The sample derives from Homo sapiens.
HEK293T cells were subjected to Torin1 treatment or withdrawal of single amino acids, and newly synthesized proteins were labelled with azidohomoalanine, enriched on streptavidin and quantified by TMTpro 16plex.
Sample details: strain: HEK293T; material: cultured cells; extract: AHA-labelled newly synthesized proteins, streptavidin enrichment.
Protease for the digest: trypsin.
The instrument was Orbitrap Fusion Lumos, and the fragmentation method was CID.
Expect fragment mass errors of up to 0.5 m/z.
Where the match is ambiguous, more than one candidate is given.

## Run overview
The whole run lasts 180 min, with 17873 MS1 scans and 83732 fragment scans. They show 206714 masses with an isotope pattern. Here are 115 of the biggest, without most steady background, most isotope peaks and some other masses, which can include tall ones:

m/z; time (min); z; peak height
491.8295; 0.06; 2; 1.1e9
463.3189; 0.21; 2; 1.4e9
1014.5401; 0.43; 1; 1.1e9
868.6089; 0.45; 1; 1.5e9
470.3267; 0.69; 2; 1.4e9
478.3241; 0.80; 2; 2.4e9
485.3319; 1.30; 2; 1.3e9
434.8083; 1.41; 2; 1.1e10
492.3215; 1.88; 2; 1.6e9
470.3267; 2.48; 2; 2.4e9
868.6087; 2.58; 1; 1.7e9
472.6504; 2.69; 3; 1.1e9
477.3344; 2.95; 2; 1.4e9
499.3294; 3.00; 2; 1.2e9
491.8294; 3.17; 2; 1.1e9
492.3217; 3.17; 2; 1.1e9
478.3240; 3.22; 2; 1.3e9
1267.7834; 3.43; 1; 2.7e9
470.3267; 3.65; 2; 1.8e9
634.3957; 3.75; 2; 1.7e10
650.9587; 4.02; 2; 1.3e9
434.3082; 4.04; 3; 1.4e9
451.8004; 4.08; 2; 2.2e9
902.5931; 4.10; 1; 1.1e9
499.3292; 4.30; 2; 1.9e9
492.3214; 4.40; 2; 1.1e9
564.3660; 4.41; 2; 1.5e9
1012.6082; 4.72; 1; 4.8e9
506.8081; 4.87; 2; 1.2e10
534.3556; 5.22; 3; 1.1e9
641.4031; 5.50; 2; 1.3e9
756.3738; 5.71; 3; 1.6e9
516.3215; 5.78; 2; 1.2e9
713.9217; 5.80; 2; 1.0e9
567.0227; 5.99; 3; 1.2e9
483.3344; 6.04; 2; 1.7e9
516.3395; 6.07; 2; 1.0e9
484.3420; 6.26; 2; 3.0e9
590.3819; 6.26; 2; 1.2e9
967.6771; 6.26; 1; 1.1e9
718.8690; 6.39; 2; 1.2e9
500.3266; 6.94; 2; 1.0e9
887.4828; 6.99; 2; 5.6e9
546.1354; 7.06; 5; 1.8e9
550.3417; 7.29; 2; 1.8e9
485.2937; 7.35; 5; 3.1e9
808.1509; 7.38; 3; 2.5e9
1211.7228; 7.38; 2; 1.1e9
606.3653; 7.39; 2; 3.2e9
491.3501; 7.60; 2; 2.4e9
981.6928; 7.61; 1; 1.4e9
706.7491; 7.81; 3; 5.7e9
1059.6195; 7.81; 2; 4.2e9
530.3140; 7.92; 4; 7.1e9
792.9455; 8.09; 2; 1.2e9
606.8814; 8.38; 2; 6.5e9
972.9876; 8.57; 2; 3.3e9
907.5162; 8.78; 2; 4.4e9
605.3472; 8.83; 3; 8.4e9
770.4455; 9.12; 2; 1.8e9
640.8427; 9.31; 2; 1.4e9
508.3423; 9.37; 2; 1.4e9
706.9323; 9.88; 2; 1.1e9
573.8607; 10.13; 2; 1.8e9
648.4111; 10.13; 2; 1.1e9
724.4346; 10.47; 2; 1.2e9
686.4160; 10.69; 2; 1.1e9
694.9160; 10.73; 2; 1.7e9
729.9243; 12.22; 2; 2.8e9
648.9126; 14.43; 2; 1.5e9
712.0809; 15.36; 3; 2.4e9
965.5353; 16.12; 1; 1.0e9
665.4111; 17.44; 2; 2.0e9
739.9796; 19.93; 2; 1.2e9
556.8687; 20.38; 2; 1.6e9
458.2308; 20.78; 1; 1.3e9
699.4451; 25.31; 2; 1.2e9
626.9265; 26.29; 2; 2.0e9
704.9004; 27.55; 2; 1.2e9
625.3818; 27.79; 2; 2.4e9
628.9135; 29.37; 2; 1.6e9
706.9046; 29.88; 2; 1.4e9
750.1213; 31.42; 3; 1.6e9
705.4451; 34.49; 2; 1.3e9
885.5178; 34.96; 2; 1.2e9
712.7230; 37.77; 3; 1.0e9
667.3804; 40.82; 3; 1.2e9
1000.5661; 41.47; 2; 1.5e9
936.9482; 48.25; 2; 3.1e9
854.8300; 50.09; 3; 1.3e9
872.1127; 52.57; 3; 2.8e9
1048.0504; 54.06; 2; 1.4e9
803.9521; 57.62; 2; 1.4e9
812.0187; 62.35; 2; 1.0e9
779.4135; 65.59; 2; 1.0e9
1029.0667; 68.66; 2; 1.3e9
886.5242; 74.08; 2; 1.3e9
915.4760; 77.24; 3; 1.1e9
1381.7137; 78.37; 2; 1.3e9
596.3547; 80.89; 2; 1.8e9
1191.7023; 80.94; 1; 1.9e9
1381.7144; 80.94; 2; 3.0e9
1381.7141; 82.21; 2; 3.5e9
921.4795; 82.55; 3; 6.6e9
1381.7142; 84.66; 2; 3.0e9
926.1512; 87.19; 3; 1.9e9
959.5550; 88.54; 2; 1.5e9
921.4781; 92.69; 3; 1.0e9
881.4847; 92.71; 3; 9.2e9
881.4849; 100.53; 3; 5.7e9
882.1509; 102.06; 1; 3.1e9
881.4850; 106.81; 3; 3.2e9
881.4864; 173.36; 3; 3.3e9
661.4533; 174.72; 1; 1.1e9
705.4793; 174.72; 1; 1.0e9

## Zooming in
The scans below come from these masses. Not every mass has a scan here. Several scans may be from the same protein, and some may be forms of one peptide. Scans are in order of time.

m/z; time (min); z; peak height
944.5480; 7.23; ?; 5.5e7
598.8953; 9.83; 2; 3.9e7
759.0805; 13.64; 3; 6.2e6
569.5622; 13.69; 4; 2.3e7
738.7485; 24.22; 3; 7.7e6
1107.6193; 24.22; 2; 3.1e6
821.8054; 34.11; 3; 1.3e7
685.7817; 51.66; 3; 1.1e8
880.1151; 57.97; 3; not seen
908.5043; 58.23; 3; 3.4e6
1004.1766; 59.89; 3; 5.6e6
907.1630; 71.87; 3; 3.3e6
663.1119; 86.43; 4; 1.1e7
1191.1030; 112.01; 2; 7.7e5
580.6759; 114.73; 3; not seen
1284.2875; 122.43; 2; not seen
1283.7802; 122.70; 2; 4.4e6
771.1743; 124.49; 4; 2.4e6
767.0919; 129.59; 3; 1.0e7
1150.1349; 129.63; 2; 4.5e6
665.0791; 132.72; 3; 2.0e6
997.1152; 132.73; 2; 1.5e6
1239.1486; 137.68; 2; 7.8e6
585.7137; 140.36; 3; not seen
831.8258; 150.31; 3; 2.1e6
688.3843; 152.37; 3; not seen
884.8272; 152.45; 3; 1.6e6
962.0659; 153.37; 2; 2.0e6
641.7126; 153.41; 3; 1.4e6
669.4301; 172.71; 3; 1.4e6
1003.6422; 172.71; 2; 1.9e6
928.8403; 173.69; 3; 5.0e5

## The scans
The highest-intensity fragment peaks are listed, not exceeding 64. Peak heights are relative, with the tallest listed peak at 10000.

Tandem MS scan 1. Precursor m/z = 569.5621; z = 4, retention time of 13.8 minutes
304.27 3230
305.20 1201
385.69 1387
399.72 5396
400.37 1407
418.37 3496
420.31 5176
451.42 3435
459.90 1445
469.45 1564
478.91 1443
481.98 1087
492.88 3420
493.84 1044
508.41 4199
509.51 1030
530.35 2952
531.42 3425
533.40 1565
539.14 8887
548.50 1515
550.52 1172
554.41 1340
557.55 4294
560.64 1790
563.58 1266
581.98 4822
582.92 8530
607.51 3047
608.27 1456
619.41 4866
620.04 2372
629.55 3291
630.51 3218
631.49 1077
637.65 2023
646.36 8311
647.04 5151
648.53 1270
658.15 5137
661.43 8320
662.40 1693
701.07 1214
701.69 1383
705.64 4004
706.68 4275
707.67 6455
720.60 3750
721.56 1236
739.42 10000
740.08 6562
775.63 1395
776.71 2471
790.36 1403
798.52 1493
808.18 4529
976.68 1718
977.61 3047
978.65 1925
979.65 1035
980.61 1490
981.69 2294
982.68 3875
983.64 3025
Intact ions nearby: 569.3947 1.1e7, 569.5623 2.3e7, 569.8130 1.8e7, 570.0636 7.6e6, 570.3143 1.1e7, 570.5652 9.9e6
First choice: [TMTpro]-DIQHWESLK[TMTpro]PEER - very strong
Source protein: Ribonucleoside-diphosphate reductase subunit M2 (RRM2, P31350)
Marked peaks: 304.27 y2+ | 399.72 b4++ | 420.31 b1+ | 481.98 y5++ | 492.88 b5++ | 530.35 y4+ | 533.40 b2+ | 539.14 y10+++ | 548.50 b6-H2O++ | 557.55 b6++ | 581.98 y7++ or y11+++ | 582.92 b9+++ | 646.36 y8++ | 648.53 b8-H2O++ | 661.43 b3+ | 662.40 b3+ M+1 | 739.42 y9++ | 798.52 b4+ | 808.18 y10++

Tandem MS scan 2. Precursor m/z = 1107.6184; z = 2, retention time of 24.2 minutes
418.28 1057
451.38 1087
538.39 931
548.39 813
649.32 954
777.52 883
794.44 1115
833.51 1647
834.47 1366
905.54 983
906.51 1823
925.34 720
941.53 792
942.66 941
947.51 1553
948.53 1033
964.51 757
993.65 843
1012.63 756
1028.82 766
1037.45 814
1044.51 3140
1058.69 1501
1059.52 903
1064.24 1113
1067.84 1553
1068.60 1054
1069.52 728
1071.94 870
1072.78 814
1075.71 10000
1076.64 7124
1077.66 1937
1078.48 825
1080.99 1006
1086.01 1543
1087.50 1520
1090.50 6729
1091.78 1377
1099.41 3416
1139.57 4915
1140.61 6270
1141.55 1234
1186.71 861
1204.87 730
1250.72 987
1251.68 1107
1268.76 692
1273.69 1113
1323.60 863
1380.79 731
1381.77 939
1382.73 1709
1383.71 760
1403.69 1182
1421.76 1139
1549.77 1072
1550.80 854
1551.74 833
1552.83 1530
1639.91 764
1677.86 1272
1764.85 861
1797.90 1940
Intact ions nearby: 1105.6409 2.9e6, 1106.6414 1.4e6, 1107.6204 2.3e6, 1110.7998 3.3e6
First choice: [TMTpro]-LGTSGLNQPTFQQSK[TMTpro] - very strong
Source protein: CCR4-NOT transcription complex subunit 1 (CNOT1, A5YKK6)
Marked peaks: 418.28 b1+ | 451.38 y1+ | 538.39 y2+ | 548.39 a3+ | 649.32 y3-NH3+ | 794.44 y4+ | 833.51 b6+ | 941.53 y5+ | 947.51 b7+ | 948.53 b7+ M+1 | 1075.71 b8+ | 1076.64 b8+ M+1 | 1099.41 prec-NH3++ | 1139.57 y7+ | 1250.72 y8-NH3+ | 1273.69 b10+ | 1381.77 y9+ | 1403.69 b11-NH3+

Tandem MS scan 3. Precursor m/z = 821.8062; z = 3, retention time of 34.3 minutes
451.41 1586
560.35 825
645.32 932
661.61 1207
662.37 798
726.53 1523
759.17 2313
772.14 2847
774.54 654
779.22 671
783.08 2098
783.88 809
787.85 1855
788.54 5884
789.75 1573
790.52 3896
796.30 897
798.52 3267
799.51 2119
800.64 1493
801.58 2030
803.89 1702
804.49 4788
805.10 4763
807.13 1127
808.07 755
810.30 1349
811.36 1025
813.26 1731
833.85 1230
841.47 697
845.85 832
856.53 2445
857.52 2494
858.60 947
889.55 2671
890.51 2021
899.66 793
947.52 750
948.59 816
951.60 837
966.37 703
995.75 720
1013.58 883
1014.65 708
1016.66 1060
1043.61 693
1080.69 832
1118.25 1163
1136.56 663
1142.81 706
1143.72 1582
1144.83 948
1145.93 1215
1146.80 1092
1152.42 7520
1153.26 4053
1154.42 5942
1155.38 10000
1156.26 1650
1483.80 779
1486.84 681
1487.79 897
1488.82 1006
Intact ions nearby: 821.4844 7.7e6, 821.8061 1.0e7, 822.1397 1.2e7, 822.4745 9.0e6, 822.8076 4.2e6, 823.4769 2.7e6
First choice: [TMTpro]-GLSLVDK[TMTpro]ENTPPALSGTR - strong
Source protein: Ribonucleoside-diphosphate reductase subunit M2 (RRM2, P31350)
Marked peaks: 661.61 b7++ | 774.54 b5+ | 783.08 b9++ | 787.85 y12++ | 798.52 y8+ | 799.51 y8+ M+1 | 833.85 b10++ | 845.85 y13++ | 889.55 b6+ | 899.66 y9+ | 951.60 y15++ | 966.37 b13++ | 1013.58 y10+ | 1014.65 y10+ M+1 | 1142.81 y11+

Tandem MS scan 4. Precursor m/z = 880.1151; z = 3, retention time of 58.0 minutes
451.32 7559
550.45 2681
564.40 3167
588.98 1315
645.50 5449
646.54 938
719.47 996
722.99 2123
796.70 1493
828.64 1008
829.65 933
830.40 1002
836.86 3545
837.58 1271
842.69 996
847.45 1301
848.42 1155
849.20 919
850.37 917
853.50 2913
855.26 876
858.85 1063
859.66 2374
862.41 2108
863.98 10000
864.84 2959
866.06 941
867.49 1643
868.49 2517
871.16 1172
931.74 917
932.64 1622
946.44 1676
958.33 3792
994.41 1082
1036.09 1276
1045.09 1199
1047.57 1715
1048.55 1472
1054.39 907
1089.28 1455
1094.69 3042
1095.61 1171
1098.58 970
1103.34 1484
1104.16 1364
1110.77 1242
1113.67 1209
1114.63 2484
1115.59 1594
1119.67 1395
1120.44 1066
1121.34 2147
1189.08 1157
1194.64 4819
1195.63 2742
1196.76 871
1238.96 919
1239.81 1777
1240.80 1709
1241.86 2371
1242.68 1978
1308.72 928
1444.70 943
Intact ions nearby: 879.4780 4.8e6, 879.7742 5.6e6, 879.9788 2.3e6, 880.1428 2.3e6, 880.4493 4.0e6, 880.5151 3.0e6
First choice: [TMTpro]-QVEDGLTFPDYSDSTEVK[TMTpro] - very strong
Source protein: Lysine-specific demethylase 4A (KDM4A, O75164)
Marked peaks: 451.32 y1+ | 550.45 y2+ | 722.99 y10++ | 796.70 y11++ | 867.49 y5+ | 946.44 b6+ | 1036.09 b16-H2O++ | 1045.09 b16++ or y16-H2O++ | 1047.57 b7+ | 1094.69 b17++ | 1194.64 b8+ | 1195.63 b8+ M+1 | 1444.70 y10+

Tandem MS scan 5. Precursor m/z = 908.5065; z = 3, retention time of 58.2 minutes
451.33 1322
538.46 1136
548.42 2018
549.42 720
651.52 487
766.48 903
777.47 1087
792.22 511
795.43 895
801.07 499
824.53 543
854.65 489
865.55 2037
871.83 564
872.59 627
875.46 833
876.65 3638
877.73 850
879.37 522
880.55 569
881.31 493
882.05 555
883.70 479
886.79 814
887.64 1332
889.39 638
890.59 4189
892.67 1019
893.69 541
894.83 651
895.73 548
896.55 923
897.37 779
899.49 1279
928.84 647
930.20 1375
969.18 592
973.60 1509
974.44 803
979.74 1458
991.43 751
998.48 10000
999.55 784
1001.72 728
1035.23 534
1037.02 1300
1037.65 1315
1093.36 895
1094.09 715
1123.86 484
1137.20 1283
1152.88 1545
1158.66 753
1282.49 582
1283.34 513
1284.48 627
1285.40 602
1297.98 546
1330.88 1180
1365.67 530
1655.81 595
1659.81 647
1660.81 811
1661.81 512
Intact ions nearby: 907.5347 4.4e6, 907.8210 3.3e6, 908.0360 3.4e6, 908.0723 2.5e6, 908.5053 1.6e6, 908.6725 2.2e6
First choice: [TMTpro]-K[TMTpro]AEASFWTAEEVDLSK[TMTpro] - very strong
Source protein: Ribonucleoside-diphosphate reductase subunit M2 (RRM2, P31350)
Marked peaks: 451.33 y1+ | 538.46 y2+ | 548.42 b5++ | 651.52 y3+ | 766.48 y4+ | 801.07 b9++ | 865.55 y5+ | 930.20 b11++ | 979.74 b12++ | 1037.02 b13++ | 1093.36 b14++ | 1137.20 b15++

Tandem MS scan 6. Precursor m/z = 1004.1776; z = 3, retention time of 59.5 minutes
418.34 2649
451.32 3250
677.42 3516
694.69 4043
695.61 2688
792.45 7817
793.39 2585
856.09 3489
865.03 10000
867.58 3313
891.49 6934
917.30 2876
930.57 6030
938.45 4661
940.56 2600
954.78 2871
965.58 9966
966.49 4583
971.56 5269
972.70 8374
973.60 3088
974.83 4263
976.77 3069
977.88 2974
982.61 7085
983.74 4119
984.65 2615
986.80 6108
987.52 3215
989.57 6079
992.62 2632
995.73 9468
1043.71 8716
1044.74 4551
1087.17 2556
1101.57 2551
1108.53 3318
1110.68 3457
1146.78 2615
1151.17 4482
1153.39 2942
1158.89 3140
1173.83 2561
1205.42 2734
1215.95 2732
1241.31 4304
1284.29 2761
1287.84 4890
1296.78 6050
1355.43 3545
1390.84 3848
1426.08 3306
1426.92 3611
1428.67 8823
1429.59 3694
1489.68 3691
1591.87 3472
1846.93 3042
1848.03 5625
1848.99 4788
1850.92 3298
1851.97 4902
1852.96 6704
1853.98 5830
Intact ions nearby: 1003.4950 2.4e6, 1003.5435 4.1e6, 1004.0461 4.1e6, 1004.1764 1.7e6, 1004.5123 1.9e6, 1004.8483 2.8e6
First choice: [TMTpro]-IGVGGGAASSVQVQGDNTSDLDFGAVQR as its M+1 isotope - weak; else [TMTpro]-IFETLQDK[TMTpro]YYEEYRM[Oxidation]SDR - very weak
Source protein: Phosphoribosylformylglycinamidine synthase (PFAS, O15067), if the peptide is right
Marked peaks (top candidate): 418.34 b1+ | 677.42 y6+ | 792.45 y7+ | 793.39 y7+ M+1 | 974.83 y18++ | 995.73 b19++ | 1153.39 y23-NH3++ | 1296.78 y27++

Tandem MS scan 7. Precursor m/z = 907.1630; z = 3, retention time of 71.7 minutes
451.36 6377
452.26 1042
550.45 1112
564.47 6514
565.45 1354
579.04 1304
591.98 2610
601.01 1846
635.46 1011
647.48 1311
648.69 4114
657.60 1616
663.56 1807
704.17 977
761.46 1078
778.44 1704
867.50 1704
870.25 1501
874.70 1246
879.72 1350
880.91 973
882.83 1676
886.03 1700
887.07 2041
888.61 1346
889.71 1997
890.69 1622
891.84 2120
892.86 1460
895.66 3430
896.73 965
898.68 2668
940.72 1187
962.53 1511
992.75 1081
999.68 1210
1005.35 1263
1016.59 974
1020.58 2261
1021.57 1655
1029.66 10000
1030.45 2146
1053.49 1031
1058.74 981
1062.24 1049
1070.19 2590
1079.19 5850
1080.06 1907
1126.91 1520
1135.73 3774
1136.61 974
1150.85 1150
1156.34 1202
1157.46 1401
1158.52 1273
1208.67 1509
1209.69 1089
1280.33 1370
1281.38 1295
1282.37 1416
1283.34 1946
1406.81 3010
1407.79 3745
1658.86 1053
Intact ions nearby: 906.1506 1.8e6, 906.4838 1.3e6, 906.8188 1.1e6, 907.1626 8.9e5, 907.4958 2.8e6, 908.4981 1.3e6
First choice: [TMTpro]-DNTVIDHTLPTPEAAEFLK[TMTpro] - very strong
Source protein: Lysine-specific demethylase 4A (KDM4A, O75164)
Marked peaks: 451.36 y1+ | 452.26 y1+ M+1 | 550.45 b7++ | 564.47 y2+ | 565.45 y2+ M+1 | 601.01 b8++ | 635.46 b3+ | 648.69 b9-H2O++ | 657.60 b9++ | 704.17 y10++ | 879.72 y13++ | 940.72 b15++ | 962.53 b6+ | 1005.35 b16++ | 1150.85 y18++ | 1208.67 y8+ | 1209.69 y8+ M+1 | 1406.81 y10+

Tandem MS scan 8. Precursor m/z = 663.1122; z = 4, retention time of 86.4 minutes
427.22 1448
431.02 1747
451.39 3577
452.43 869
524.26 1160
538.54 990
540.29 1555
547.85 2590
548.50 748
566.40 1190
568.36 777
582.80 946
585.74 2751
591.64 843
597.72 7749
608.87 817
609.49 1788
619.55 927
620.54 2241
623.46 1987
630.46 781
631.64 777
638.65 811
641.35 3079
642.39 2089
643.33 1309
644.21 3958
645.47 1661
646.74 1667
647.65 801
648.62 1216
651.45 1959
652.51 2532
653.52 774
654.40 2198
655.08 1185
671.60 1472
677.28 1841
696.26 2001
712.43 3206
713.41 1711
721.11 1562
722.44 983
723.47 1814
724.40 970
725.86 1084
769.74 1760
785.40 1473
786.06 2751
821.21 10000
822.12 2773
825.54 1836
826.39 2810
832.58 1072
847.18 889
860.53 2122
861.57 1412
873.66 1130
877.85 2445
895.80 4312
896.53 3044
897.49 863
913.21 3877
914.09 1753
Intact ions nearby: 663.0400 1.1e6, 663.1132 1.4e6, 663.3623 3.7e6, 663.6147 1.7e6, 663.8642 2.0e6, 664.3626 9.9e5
First choice: [TMTpro]-LSFAHPPSAEVEAIALATLHDR - very strong
Source protein: Phosphoribosylformylglycinamidine synthase (PFAS, O15067)
Marked peaks: 427.22 y3+ | 540.29 y4+ | 597.72 y17+++ | 641.35 y5+ | 652.51 b3+ | 653.52 b3+ M+1 | 655.08 y12++ | 712.43 y6+ | 713.41 y6+ M+1 | 721.11 b11++ | 723.47 b4+ | 724.40 b4+ M+1 | 821.21 b13++ | 825.54 y7+ | 847.18 y16++ | 860.53 b5+ | 861.57 b5+ M+1 | 895.80 y17++ | 896.53 y8+ | 897.49 y8+ M+1 | 913.21 b15++

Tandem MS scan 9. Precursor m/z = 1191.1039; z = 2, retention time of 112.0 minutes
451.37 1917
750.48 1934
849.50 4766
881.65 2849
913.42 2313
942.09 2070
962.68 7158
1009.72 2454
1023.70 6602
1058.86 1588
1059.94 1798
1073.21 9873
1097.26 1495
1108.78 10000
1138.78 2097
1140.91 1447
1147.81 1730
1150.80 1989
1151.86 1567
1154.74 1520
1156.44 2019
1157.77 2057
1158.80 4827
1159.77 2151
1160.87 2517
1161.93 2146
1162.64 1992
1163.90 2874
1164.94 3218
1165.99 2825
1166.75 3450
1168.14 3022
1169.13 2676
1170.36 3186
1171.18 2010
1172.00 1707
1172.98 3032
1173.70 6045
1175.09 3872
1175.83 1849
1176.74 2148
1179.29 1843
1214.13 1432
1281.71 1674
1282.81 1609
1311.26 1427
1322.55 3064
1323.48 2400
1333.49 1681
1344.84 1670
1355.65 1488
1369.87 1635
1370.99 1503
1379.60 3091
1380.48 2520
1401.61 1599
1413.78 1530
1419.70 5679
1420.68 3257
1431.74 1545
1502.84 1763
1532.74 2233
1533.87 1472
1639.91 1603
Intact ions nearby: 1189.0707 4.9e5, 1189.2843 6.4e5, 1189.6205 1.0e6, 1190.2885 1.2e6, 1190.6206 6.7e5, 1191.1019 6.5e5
First choice: [TMTpro]-GMEGAVLPVWSAHGEGYVAF - very strong
Source protein: Phosphoribosylformylglycinamidine synthase (PFAS, O15067)
Marked peaks: 750.48 b5+ | 849.50 b6+ | 962.68 b7+ | 1023.70 b17++ | 1073.21 b18++ | 1108.78 b19++ | 1158.80 b9+ | 1159.77 b9+ M+1 | 1322.55 y12+ | 1323.48 y12+ M+1 | 1344.84 b10+ | 1401.61 y13-H2O+ | 1413.78 b11-H2O+ | 1419.70 y13+ | 1420.68 y13+ M+1 | 1431.74 b11+ | 1502.84 b12+ | 1532.74 y14+ | 1533.87 y14+ M+1 | 1639.91 b13+

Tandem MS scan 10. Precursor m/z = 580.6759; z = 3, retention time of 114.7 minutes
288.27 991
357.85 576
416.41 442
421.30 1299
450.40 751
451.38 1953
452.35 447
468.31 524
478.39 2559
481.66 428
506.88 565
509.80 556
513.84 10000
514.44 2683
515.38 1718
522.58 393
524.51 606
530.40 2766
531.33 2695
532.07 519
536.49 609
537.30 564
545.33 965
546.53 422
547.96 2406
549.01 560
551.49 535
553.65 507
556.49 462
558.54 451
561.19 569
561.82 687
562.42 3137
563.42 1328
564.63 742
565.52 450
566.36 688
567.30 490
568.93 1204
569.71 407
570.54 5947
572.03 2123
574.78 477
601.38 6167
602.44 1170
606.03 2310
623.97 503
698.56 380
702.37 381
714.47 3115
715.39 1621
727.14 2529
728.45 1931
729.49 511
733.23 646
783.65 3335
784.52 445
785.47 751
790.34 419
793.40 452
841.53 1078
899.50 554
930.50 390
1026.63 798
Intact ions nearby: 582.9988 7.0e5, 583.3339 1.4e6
First choice: [TMTpro]-YLFLNAIANQLR - very strong
Source protein: CCR4-NOT transcription complex subunit 1 (CNOT1, A5YKK6)
Marked peaks: 288.27 y2+ | 357.85 y6++ | 416.41 y3+ | 421.30 b4++ | 450.40 y8++ | 468.31 b1+ | 478.39 b5++ | 506.88 y9++ | 513.84 b6++ | 530.40 y4+ | 570.54 b7++ | 601.38 y5+ | 602.44 y5+ M+1 | 606.03 b8++ | 714.47 y6+ | 715.39 y6+ M+1 | 727.14 b10++ | 728.45 b3+ | 729.49 b3+ M+1 | 783.65 b11++ | 785.47 y7+ | 841.53 b4+ | 899.50 y8+ | 1026.63 b6+

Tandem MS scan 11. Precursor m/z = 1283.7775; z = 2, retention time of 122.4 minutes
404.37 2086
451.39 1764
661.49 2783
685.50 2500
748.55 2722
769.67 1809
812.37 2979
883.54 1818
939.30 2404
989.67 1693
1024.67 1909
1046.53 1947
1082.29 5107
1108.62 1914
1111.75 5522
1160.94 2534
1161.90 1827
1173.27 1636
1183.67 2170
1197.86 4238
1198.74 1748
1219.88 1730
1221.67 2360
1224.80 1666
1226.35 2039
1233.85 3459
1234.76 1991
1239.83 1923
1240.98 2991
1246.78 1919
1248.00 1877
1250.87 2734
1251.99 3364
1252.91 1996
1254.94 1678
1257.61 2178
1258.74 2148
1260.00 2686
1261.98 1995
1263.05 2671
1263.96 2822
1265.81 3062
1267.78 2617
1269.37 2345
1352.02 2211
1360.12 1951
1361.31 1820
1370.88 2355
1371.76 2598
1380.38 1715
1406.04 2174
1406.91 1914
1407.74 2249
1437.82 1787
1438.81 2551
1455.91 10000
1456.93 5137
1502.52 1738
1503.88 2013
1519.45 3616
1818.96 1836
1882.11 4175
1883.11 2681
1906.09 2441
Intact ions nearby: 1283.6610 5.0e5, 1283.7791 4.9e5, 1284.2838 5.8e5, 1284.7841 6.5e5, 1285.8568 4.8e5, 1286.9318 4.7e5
First choice: [TMTpro]-VPLAPITDPQQLQLSPLK[TMTpro] - strong
Source protein: Ribonucleoside-diphosphate reductase subunit M2 (RRM2, P31350)
Marked peaks: 404.37 b1+ | 451.39 y1+ | 661.49 y3+ | 685.50 b4+ | 748.55 y4+ | 989.67 y6+ | 1024.67 y16-H2O++ | 1082.29 y17++ | 1111.75 b8+ | 1455.91 y10+ | 1456.93 y10+ M+1 | 1818.96 b14+ | 1882.11 y14+ | 1883.11 y14+ M+1 | 1906.09 b15+

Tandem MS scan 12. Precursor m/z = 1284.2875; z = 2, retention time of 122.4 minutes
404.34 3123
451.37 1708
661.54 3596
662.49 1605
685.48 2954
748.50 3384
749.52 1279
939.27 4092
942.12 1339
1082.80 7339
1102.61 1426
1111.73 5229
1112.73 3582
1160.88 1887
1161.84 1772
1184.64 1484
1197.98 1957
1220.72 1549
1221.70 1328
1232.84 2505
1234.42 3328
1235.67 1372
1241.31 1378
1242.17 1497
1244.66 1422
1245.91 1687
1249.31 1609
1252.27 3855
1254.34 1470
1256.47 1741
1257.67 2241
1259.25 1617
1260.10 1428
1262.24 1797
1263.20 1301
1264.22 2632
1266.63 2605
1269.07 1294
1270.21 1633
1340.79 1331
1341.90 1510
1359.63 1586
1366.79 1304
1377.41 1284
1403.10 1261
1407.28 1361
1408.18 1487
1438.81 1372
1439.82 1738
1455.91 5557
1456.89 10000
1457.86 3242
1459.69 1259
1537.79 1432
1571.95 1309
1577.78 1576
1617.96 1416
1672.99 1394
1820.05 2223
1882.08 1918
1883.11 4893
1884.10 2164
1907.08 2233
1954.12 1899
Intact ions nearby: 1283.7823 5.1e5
First choice: [TMTpro]-VPLAPITDPQQ[Deamidated]LQLSPLK[TMTpro] - very weak; else [TMTpro]-VPLAPITDPQ[Deamidated]QLQLSPLK[TMTpro] - very weak; else [TMTpro]-VPLAPITDPQQLQ[Deamidated]LSPLK[TMTpro] - very weak
Source protein: Ribonucleoside-diphosphate reductase subunit M2 (RRM2, P31350), if the peptide is right
Marked peaks (top candidate): 404.34 b1+ | 451.37 y1+ | 661.54 y3+ | 662.49 y3+ M+1 | 685.48 b4+ | 748.50 y4+ | 749.52 y4+ M+1 | 942.12 y14++ | 1082.80 y17++ | 1102.61 y7+ | 1111.73 b8+ | 1112.73 b8+ M+1 | 1341.90 y9-H2O+ | 1439.82 y10-NH3+ | 1456.89 y10+ | 1457.86 y10+ M+1 | 1571.95 y11+ | 1672.99 y12+ | 1820.05 b14+ | 1883.11 y14+ | 1884.10 y14+ M+1 | 1907.08 b15+ | 1954.12 y15+

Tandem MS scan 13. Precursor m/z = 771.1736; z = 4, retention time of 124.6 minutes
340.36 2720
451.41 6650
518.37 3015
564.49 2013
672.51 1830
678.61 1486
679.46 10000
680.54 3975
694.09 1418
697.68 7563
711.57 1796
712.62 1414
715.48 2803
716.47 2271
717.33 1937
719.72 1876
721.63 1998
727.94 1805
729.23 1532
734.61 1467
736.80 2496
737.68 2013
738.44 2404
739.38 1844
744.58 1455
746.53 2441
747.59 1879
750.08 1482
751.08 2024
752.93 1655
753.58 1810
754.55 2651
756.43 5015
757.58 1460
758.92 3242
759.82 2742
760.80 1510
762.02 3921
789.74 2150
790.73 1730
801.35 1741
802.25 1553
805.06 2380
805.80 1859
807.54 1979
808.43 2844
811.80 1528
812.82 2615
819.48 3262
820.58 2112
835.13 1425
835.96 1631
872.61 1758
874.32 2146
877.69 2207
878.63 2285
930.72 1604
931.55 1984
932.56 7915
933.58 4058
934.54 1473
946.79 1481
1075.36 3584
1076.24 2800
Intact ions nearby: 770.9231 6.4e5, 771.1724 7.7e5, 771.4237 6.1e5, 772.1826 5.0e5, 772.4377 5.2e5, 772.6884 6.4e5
First choice: [TMTpro]-NVPGFLPTNDLSQPTGFLAQPMK[TMTpro] as its M+1 isotope - strong
Source protein: CCR4-NOT transcription complex subunit 1 (CNOT1, A5YKK6)
Marked peaks: 340.36 y3++ | 451.41 y1+ | 518.37 b2+ | 672.51 b4+ | 679.46 y3+ | 680.54 y3+ M+1 | 805.06 y12++ | 807.54 y4+ | 819.48 b5+ | 820.58 b5+ M+1 | 878.63 y5+ | 932.56 b6+ | 933.58 b6+ M+1 | 1075.36 y17++

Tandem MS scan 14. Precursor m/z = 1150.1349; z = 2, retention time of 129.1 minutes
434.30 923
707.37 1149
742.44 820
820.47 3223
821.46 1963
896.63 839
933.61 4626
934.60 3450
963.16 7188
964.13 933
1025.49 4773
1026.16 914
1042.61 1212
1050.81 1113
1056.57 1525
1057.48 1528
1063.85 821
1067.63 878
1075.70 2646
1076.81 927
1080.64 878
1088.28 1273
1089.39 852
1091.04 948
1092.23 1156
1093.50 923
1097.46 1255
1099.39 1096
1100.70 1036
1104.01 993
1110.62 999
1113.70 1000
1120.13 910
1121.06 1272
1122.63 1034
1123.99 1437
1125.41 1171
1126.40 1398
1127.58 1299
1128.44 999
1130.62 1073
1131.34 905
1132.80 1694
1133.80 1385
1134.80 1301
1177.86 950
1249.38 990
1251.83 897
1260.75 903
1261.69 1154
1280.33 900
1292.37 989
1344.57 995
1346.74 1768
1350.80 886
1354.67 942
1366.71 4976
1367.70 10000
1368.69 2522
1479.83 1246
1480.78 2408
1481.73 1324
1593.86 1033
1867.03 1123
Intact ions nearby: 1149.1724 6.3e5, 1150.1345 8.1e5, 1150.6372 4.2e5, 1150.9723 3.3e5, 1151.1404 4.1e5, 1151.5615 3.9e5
First choice: [TMTpro]-ESWLLPGSNDLLLEVGPR - strong
Source protein: Phosphoribosylformylglycinamidine synthase (PFAS, O15067)
Marked peaks: 434.30 b1+ | 707.37 b3+ | 820.47 b4+ | 821.46 b4+ M+1 | 896.63 y8+ | 933.61 b5+ | 934.60 b5+ M+1 | 1125.41 y10+ | 1366.71 y13+ | 1479.83 y14+

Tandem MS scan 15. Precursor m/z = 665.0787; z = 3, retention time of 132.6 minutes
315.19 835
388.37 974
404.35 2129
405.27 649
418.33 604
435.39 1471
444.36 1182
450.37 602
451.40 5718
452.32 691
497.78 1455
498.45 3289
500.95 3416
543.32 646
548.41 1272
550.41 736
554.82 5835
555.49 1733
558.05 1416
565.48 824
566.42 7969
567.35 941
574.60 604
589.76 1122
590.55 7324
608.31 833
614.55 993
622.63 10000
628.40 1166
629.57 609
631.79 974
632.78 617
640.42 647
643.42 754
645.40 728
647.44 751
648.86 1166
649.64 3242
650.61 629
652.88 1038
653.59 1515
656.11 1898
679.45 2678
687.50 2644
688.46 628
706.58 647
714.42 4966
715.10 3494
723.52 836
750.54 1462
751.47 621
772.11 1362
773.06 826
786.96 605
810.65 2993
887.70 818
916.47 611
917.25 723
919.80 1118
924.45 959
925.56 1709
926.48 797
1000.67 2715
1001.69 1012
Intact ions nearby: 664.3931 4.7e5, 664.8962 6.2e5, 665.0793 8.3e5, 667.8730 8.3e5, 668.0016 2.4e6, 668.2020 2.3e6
First choice: [TMTpro]-VLAVSLINEALDK[TMTpro] - very strong
Source protein: Ras GTPase-activating-like protein IQGAP3 (IQGAP3, Q86VI3)
Marked peaks: 404.35 b1+ | 405.27 b1+ M+1 | 435.39 b6-H2O++ | 444.36 b6++ | 451.40 y1+ | 452.32 y1+ M+1 | 500.95 b7++ | 548.41 y2-H2O+ | 558.05 b8++ | 566.42 y2+ | 567.35 y2+ M+1 | 622.63 b9++ | 679.45 y3+ | 687.50 b4+ | 688.46 b4+ M+1 | 714.42 b11++ | 750.54 y4+ | 751.47 y4+ M+1 | 772.11 b12++ | 887.70 b6+ | 1000.67 b7+ | 1001.69 b7+ M+1

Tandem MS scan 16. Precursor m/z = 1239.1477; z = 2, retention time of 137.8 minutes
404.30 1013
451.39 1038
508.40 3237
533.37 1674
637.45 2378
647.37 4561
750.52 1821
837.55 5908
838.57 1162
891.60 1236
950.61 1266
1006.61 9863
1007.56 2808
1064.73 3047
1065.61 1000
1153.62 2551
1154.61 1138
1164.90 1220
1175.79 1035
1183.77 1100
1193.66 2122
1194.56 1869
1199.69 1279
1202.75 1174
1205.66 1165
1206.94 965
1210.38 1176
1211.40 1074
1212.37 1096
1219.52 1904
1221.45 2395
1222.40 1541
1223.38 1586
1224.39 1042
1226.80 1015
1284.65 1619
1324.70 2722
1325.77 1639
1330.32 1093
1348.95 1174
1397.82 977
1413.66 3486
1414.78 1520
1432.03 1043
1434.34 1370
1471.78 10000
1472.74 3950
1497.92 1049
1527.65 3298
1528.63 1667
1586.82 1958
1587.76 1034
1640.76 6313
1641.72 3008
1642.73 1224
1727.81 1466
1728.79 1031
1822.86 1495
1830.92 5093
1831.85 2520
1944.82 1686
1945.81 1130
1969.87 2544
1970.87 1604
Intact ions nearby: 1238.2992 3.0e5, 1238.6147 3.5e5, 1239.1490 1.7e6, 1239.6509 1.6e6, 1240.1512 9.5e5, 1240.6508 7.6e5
First choice: [TMTpro]-VENPFDFMENISLEGK[TMTpro] - very strong
Source protein: Ribonucleoside-diphosphate reductase subunit M2 (RRM2, P31350)
Marked peaks: 404.30 b1+ | 451.39 y1+ | 508.40 y2+ | 533.37 b2+ | 637.45 y3+ | 647.37 b3+ | 750.52 y4+ | 837.55 y5+ | 838.57 y5+ M+1 | 891.60 b5+ | 950.61 y6+ | 1006.61 b6+ | 1007.56 b6+ M+1 | 1064.73 y7+ | 1065.61 y7+ M+1 | 1153.62 b7+ | 1154.61 b7+ M+1 | 1193.66 y8+ | 1194.56 y8+ M+1 | 1284.65 b8+ | 1324.70 y9+ | 1325.77 y9+ M+1 | 1413.66 b9+ | 1414.78 b9+ M+1 | 1471.78 y10+ | 1472.74 y10+ M+1 | 1527.65 b10+ | 1528.63 b10+ M+1 | 1586.82 y11+ | 1587.76 y11+ M+1 | 1640.76 b11+ | 1641.72 b11+ M+1 | 1727.81 b12+ | 1728.79 b12+ M+1 | 1822.86 b13-H2O+ | 1830.92 y13+ | 1831.85 y13+ M+1 | 1944.82 y14+ | 1945.81 y14+ M+1 | 1969.87 b14+ | 1970.87 b14+ M+1

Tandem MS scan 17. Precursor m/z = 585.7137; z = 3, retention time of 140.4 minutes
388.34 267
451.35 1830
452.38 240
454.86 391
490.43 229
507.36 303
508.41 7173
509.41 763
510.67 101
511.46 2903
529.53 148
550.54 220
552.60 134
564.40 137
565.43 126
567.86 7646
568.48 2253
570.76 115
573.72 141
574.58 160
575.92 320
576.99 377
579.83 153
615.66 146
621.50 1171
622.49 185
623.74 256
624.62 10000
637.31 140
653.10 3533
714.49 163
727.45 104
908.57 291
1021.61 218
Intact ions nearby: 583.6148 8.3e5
First choice: [TMTpro]-VLVYELLLGK[TMTpro] - very strong
Source protein: 28S rRNA (cytosine-C(5))-methyltransferase (NSUN5, Q96P11)
Marked peaks: 451.35 y1+ | 452.38 y1+ M+1 | 454.86 b5++ | 490.43 y2-H2O+ | 508.41 y2+ | 509.41 y2+ M+1 | 511.46 b6++ | 567.86 b7++ | 621.50 y3+ | 622.49 y3+ M+1 | 624.62 b8++ | 653.10 b9++ | 908.57 b5+ | 1021.61 b6+

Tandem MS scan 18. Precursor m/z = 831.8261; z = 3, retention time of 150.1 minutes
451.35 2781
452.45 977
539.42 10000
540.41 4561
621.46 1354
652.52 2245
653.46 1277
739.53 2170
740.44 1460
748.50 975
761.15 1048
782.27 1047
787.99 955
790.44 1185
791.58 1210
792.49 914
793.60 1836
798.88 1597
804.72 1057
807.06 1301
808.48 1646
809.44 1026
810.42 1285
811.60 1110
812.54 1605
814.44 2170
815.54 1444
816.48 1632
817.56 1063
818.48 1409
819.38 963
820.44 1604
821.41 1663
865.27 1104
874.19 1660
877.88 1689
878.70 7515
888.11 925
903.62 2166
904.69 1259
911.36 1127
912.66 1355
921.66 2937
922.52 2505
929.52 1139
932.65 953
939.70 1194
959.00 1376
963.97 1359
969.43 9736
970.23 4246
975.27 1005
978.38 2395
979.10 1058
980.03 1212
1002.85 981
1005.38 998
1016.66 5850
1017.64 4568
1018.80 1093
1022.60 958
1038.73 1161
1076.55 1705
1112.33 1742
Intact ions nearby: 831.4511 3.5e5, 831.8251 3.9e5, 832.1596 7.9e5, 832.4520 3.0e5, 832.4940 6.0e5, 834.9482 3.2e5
First choice: [TMTpro]-TLSALLLPAAGLDDVSLPVAPR - strong
Source protein: Ras GTPase-activating-like protein IQGAP3 (IQGAP3, Q86VI3)
Marked peaks: 539.42 y5+ | 540.41 y5+ M+1 | 652.52 y6+ | 739.53 y7+ | 903.62 b6+ | 904.69 b6+ M+1 | 921.66 b16++ | 969.43 b17-H2O++ | 978.38 b17++ | 1016.66 b7+ | 1017.64 b7+ M+1

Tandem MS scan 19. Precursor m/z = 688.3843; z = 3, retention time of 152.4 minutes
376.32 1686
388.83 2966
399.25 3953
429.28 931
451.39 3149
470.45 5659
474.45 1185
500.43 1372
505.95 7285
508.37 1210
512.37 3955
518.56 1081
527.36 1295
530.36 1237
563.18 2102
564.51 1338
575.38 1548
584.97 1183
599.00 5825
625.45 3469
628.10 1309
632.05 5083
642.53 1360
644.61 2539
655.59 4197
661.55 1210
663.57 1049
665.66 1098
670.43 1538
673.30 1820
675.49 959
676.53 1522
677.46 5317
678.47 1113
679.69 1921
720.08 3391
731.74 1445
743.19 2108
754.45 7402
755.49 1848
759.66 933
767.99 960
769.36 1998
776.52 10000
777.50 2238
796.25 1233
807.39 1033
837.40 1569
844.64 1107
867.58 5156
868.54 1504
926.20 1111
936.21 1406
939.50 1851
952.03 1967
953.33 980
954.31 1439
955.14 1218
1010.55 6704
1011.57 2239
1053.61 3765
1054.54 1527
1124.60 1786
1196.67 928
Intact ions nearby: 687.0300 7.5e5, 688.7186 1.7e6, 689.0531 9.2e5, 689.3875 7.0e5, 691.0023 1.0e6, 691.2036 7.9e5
First choice: [TMTpro]-APGFVYAWLELISHR - very strong
Source protein: CCR4-NOT transcription complex subunit 1 (CNOT1, A5YKK6)
Marked peaks: 376.32 b1+ | 399.25 y3+ | 505.95 b7++ | 512.37 y4+ | 527.36 y8++ | 530.36 b3+ | 599.00 b8++ | 625.45 y5+ | 644.61 y10++ | 655.59 b9++ | 677.46 b4+ | 678.47 b4+ M+1 | 720.08 b10++ | 754.45 y6+ | 755.49 y6+ M+1 | 776.52 b5+ or b11++ | 796.25 y13++ | 844.64 y14++ | 867.58 y7+ | 868.54 y7+ M+1 | 936.21 b14-H2O++ | 939.50 b6+ | 1010.55 b7+ | 1011.57 b7+ M+1 | 1053.61 y8+ | 1054.54 y8+ M+1 | 1124.60 y9+ | 1196.67 b8+

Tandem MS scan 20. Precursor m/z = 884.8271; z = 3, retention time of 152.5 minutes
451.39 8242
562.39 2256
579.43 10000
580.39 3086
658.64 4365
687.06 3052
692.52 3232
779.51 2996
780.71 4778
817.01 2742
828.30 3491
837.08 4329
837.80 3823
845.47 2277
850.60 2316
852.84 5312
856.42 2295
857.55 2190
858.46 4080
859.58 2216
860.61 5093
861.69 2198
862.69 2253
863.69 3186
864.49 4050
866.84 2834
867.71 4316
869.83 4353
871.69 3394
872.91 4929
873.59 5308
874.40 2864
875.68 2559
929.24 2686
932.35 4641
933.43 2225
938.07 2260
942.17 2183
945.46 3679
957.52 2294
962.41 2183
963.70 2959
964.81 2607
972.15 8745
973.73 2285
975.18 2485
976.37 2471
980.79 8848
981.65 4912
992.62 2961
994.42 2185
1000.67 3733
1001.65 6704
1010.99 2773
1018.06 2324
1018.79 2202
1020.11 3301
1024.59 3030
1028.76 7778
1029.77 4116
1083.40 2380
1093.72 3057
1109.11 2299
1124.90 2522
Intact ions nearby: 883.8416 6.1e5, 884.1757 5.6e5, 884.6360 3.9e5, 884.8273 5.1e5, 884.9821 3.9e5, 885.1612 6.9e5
First choice: [TMTpro]-NLDQLLSNLEDLSNSIQK[TMTpro] - strong
Source protein: Coiled-coil domain-containing protein 28B (CCDC28B, Q9BUN5)
Marked peaks: 451.39 y1+ | 562.39 y2-NH3+ | 579.43 y2+ | 580.39 y2+ M+1 | 658.64 b9++ | 692.52 y3+ | 779.51 y4+ | 780.71 b11++ | 837.08 b12++ | 980.79 y6+ | 981.65 y6+ M+1 | 1001.65 b6+ | 1093.72 y7+

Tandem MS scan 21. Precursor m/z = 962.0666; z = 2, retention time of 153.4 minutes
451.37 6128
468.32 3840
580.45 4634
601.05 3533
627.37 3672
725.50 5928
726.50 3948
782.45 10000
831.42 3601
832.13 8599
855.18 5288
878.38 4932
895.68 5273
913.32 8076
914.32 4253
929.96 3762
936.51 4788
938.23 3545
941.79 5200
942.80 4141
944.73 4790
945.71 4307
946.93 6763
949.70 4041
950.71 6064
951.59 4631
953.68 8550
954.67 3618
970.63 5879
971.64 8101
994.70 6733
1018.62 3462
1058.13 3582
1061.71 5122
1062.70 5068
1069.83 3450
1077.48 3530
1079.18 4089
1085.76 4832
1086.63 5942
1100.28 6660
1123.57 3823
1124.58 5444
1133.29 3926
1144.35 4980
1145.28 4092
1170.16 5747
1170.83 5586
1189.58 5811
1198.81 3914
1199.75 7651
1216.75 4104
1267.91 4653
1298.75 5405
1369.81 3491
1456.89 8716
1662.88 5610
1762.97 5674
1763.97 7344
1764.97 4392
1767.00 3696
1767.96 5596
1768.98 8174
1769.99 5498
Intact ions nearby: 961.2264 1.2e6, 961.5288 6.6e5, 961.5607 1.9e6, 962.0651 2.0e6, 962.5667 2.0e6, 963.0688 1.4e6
First choice: [TMTpro]-YSAVLDAVIASAGLLR - strong
Source protein: 28S rRNA (cytosine-C(5))-methyltransferase (NSUN5, Q96P11)
Marked peaks: 468.32 b1+ | 725.50 b4+ | 970.63 y10+ | 1085.76 y11+ | 1123.57 b8+ | 1198.81 y12+

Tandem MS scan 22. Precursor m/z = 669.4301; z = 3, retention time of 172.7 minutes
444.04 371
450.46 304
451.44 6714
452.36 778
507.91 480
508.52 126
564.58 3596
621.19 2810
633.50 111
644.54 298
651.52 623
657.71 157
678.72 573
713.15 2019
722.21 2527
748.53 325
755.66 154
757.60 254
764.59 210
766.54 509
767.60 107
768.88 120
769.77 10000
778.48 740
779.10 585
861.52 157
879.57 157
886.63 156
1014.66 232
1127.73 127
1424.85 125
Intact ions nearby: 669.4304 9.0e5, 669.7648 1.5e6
First choice: [TMTpro]-LLILEQLLDSIK[TMTpro] - very strong
Source protein: HEAT repeat-containing protein 5A (HEATR5A, Q86XA9)
Marked peaks: 444.04 b5++ | 451.44 y1+ | 452.36 y1+ M+1 | 507.91 b6++ | 564.58 b7++ or y2+ | 621.19 b8++ | 644.54 b3+ | 651.52 y3+ | 678.72 b9++ | 713.15 b10-H2O++ | 722.21 b10++ | 748.53 y4-H2O+ | 757.60 b4+ | 766.54 y4+ | 767.60 y4+ M+1 | 769.77 b11-H2O++ | 778.48 b11++ | 879.57 y5+ | 886.63 b5+ | 1014.66 b6+ | 1127.73 b7+

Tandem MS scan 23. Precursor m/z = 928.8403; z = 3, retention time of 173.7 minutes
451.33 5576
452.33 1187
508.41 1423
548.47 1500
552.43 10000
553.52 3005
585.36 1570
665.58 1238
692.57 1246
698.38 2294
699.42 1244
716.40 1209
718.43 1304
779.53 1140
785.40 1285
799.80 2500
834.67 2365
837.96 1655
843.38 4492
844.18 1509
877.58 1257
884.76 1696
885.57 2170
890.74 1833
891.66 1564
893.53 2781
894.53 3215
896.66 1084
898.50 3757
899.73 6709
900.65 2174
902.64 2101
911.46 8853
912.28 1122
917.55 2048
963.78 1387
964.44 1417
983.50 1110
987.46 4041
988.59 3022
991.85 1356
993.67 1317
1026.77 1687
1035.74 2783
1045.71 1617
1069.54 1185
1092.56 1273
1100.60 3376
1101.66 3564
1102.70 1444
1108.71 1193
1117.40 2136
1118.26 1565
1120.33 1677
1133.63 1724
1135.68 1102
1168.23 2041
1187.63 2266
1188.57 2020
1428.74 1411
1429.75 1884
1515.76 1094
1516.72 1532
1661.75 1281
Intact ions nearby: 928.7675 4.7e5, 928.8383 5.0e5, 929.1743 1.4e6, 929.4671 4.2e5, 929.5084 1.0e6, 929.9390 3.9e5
First choice: [Acetyl]-MNLDSLSLALSQISYLVDNLTK[TMTpro] - very strong
Source protein: CCR4-NOT transcription complex subunit 1 (CNOT1, A5YKK6)
Marked peaks: 451.33 y1+ | 452.33 y1+ M+1 | 552.43 y2+ | 553.52 y2+ M+1 | 585.36 b11-H2O++ or b5-H2O+ | 665.58 y3+ | 698.38 b6-H2O+ | 699.42 b6-H2O+ M+1 | 716.40 b6+ | 779.53 y4+ | 785.40 b7-H2O+ | 799.80 y11++ | 843.38 y12++ | 894.53 y5+ | 896.66 b16++ | 898.50 b8-H2O+ | 899.73 y13++ | 987.46 b9+ | 988.59 b9+ M+1 | 991.85 y15++ | 993.67 y6+ | 1100.60 b10+ | 1117.40 b20++ | 1187.63 b11+ | 1188.57 b11+ M+1 | 1428.74 b13+ | 1515.76 b14+

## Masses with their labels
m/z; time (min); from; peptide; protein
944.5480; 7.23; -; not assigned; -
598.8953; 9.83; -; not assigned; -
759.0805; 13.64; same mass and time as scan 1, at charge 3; [TMTpro]-DIQHWESLK[TMTpro]PEER; RRM2
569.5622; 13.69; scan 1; [TMTpro]-DIQHWESLK[TMTpro]PEER; RRM2
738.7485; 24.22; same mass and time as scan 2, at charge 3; [TMTpro]-LGTSGLNQPTFQQSK[TMTpro]; CNOT1
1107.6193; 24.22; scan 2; [TMTpro]-LGTSGLNQPTFQQSK[TMTpro]; CNOT1
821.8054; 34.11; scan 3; [TMTpro]-GLSLVDK[TMTpro]ENTPPALSGTR; RRM2
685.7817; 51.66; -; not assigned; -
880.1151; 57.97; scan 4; [TMTpro]-QVEDGLTFPDYSDSTEVK[TMTpro]; KDM4A
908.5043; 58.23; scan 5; [TMTpro]-K[TMTpro]AEASFWTAEEVDLSK[TMTpro]; RRM2
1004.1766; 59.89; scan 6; [TMTpro]-IGVGGGAASSVQVQGDNTSDLDFGAVQR as its M+1 isotope (only a guess); PFAS, if the peptide is right
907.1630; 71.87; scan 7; [TMTpro]-DNTVIDHTLPTPEAAEFLK[TMTpro]; KDM4A
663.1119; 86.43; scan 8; [TMTpro]-LSFAHPPSAEVEAIALATLHDR; PFAS
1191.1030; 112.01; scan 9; [TMTpro]-GMEGAVLPVWSAHGEGYVAF; PFAS
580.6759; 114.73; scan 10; [TMTpro]-YLFLNAIANQLR; CNOT1
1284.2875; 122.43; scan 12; [TMTpro]-VPLAPITDPQQ[Deamidated]LQLSPLK[TMTpro] (only a guess); RRM2, if the peptide is right
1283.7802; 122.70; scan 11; [TMTpro]-VPLAPITDPQQLQLSPLK[TMTpro]; RRM2
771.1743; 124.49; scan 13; [TMTpro]-NVPGFLPTNDLSQPTGFLAQPMK[TMTpro] as its M+1 isotope; CNOT1
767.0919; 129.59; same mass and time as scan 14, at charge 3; [TMTpro]-ESWLLPGSNDLLLEVGPR; PFAS
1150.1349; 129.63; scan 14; [TMTpro]-ESWLLPGSNDLLLEVGPR; PFAS
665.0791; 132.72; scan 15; [TMTpro]-VLAVSLINEALDK[TMTpro]; IQGAP3
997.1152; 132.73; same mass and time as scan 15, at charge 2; [TMTpro]-VLAVSLINEALDK[TMTpro]; IQGAP3
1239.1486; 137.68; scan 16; [TMTpro]-VENPFDFMENISLEGK[TMTpro]; RRM2
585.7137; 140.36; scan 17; [TMTpro]-VLVYELLLGK[TMTpro]; NSUN5
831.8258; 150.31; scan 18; [TMTpro]-TLSALLLPAAGLDDVSLPVAPR; IQGAP3
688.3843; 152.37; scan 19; [TMTpro]-APGFVYAWLELISHR; CNOT1
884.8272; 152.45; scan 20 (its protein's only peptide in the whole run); [TMTpro]-NLDQLLSNLEDLSNSIQK[TMTpro]; CCDC28B (rests on one peptide)
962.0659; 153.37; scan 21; [TMTpro]-YSAVLDAVIASAGLLR; NSUN5
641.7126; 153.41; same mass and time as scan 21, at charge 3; [TMTpro]-YSAVLDAVIASAGLLR; NSUN5
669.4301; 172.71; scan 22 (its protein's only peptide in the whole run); [TMTpro]-LLILEQLLDSIK[TMTpro]; HEATR5A (rests on one peptide)
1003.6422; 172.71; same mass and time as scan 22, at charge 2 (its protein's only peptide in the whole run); [TMTpro]-LLILEQLLDSIK[TMTpro]; HEATR5A (rests on one peptide)
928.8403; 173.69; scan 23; [Acetyl]-MNLDSLSLALSQISYLVDNLTK[TMTpro]; CNOT1

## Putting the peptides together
- Scans 1, 3, 5, 11 and 16: 5 peptides of Ribonucleoside-diphosphate reductase subunit M2 (RRM2, P31350). These scans cover residues 6-41, 96-124 and 343-358 of its 389 residues. Scan 12 may belong here too.
- Scans 2, 10, 13, 19 and 23: 5 peptides of CCR4-NOT transcription complex subunit 1 (CNOT1, A5YKK6). These scans cover residues 1-22, 809-823, 1578-1600, 2031-2045 and 2264-2275 of its 2376 residues.
- Scans 4 and 7: 2 peptides of Lysine-specific demethylase 4A (KDM4A, O75164). These scans cover residues 337-355 and 446-463 of its 1064 residues.
- Scans 8, 9 and 14: 3 peptides of Phosphoribosylformylglycinamidine synthase (PFAS, O15067). These scans cover residues 76-93, 127-148 and 1221-1240 of its 1338 residues. Scan 6 may belong here too.
- Scans 15 and 18: 2 peptides of Ras GTPase-activating-like protein IQGAP3 (IQGAP3, Q86VI3). These scans cover residues 525-537 and 543-564 of its 1631 residues.
- Scans 17 and 21: 2 peptides of 28S rRNA (cytosine-C(5))-methyltransferase (NSUN5, Q96P11). These scans cover residues 46-61 and 73-82 of its 429 residues.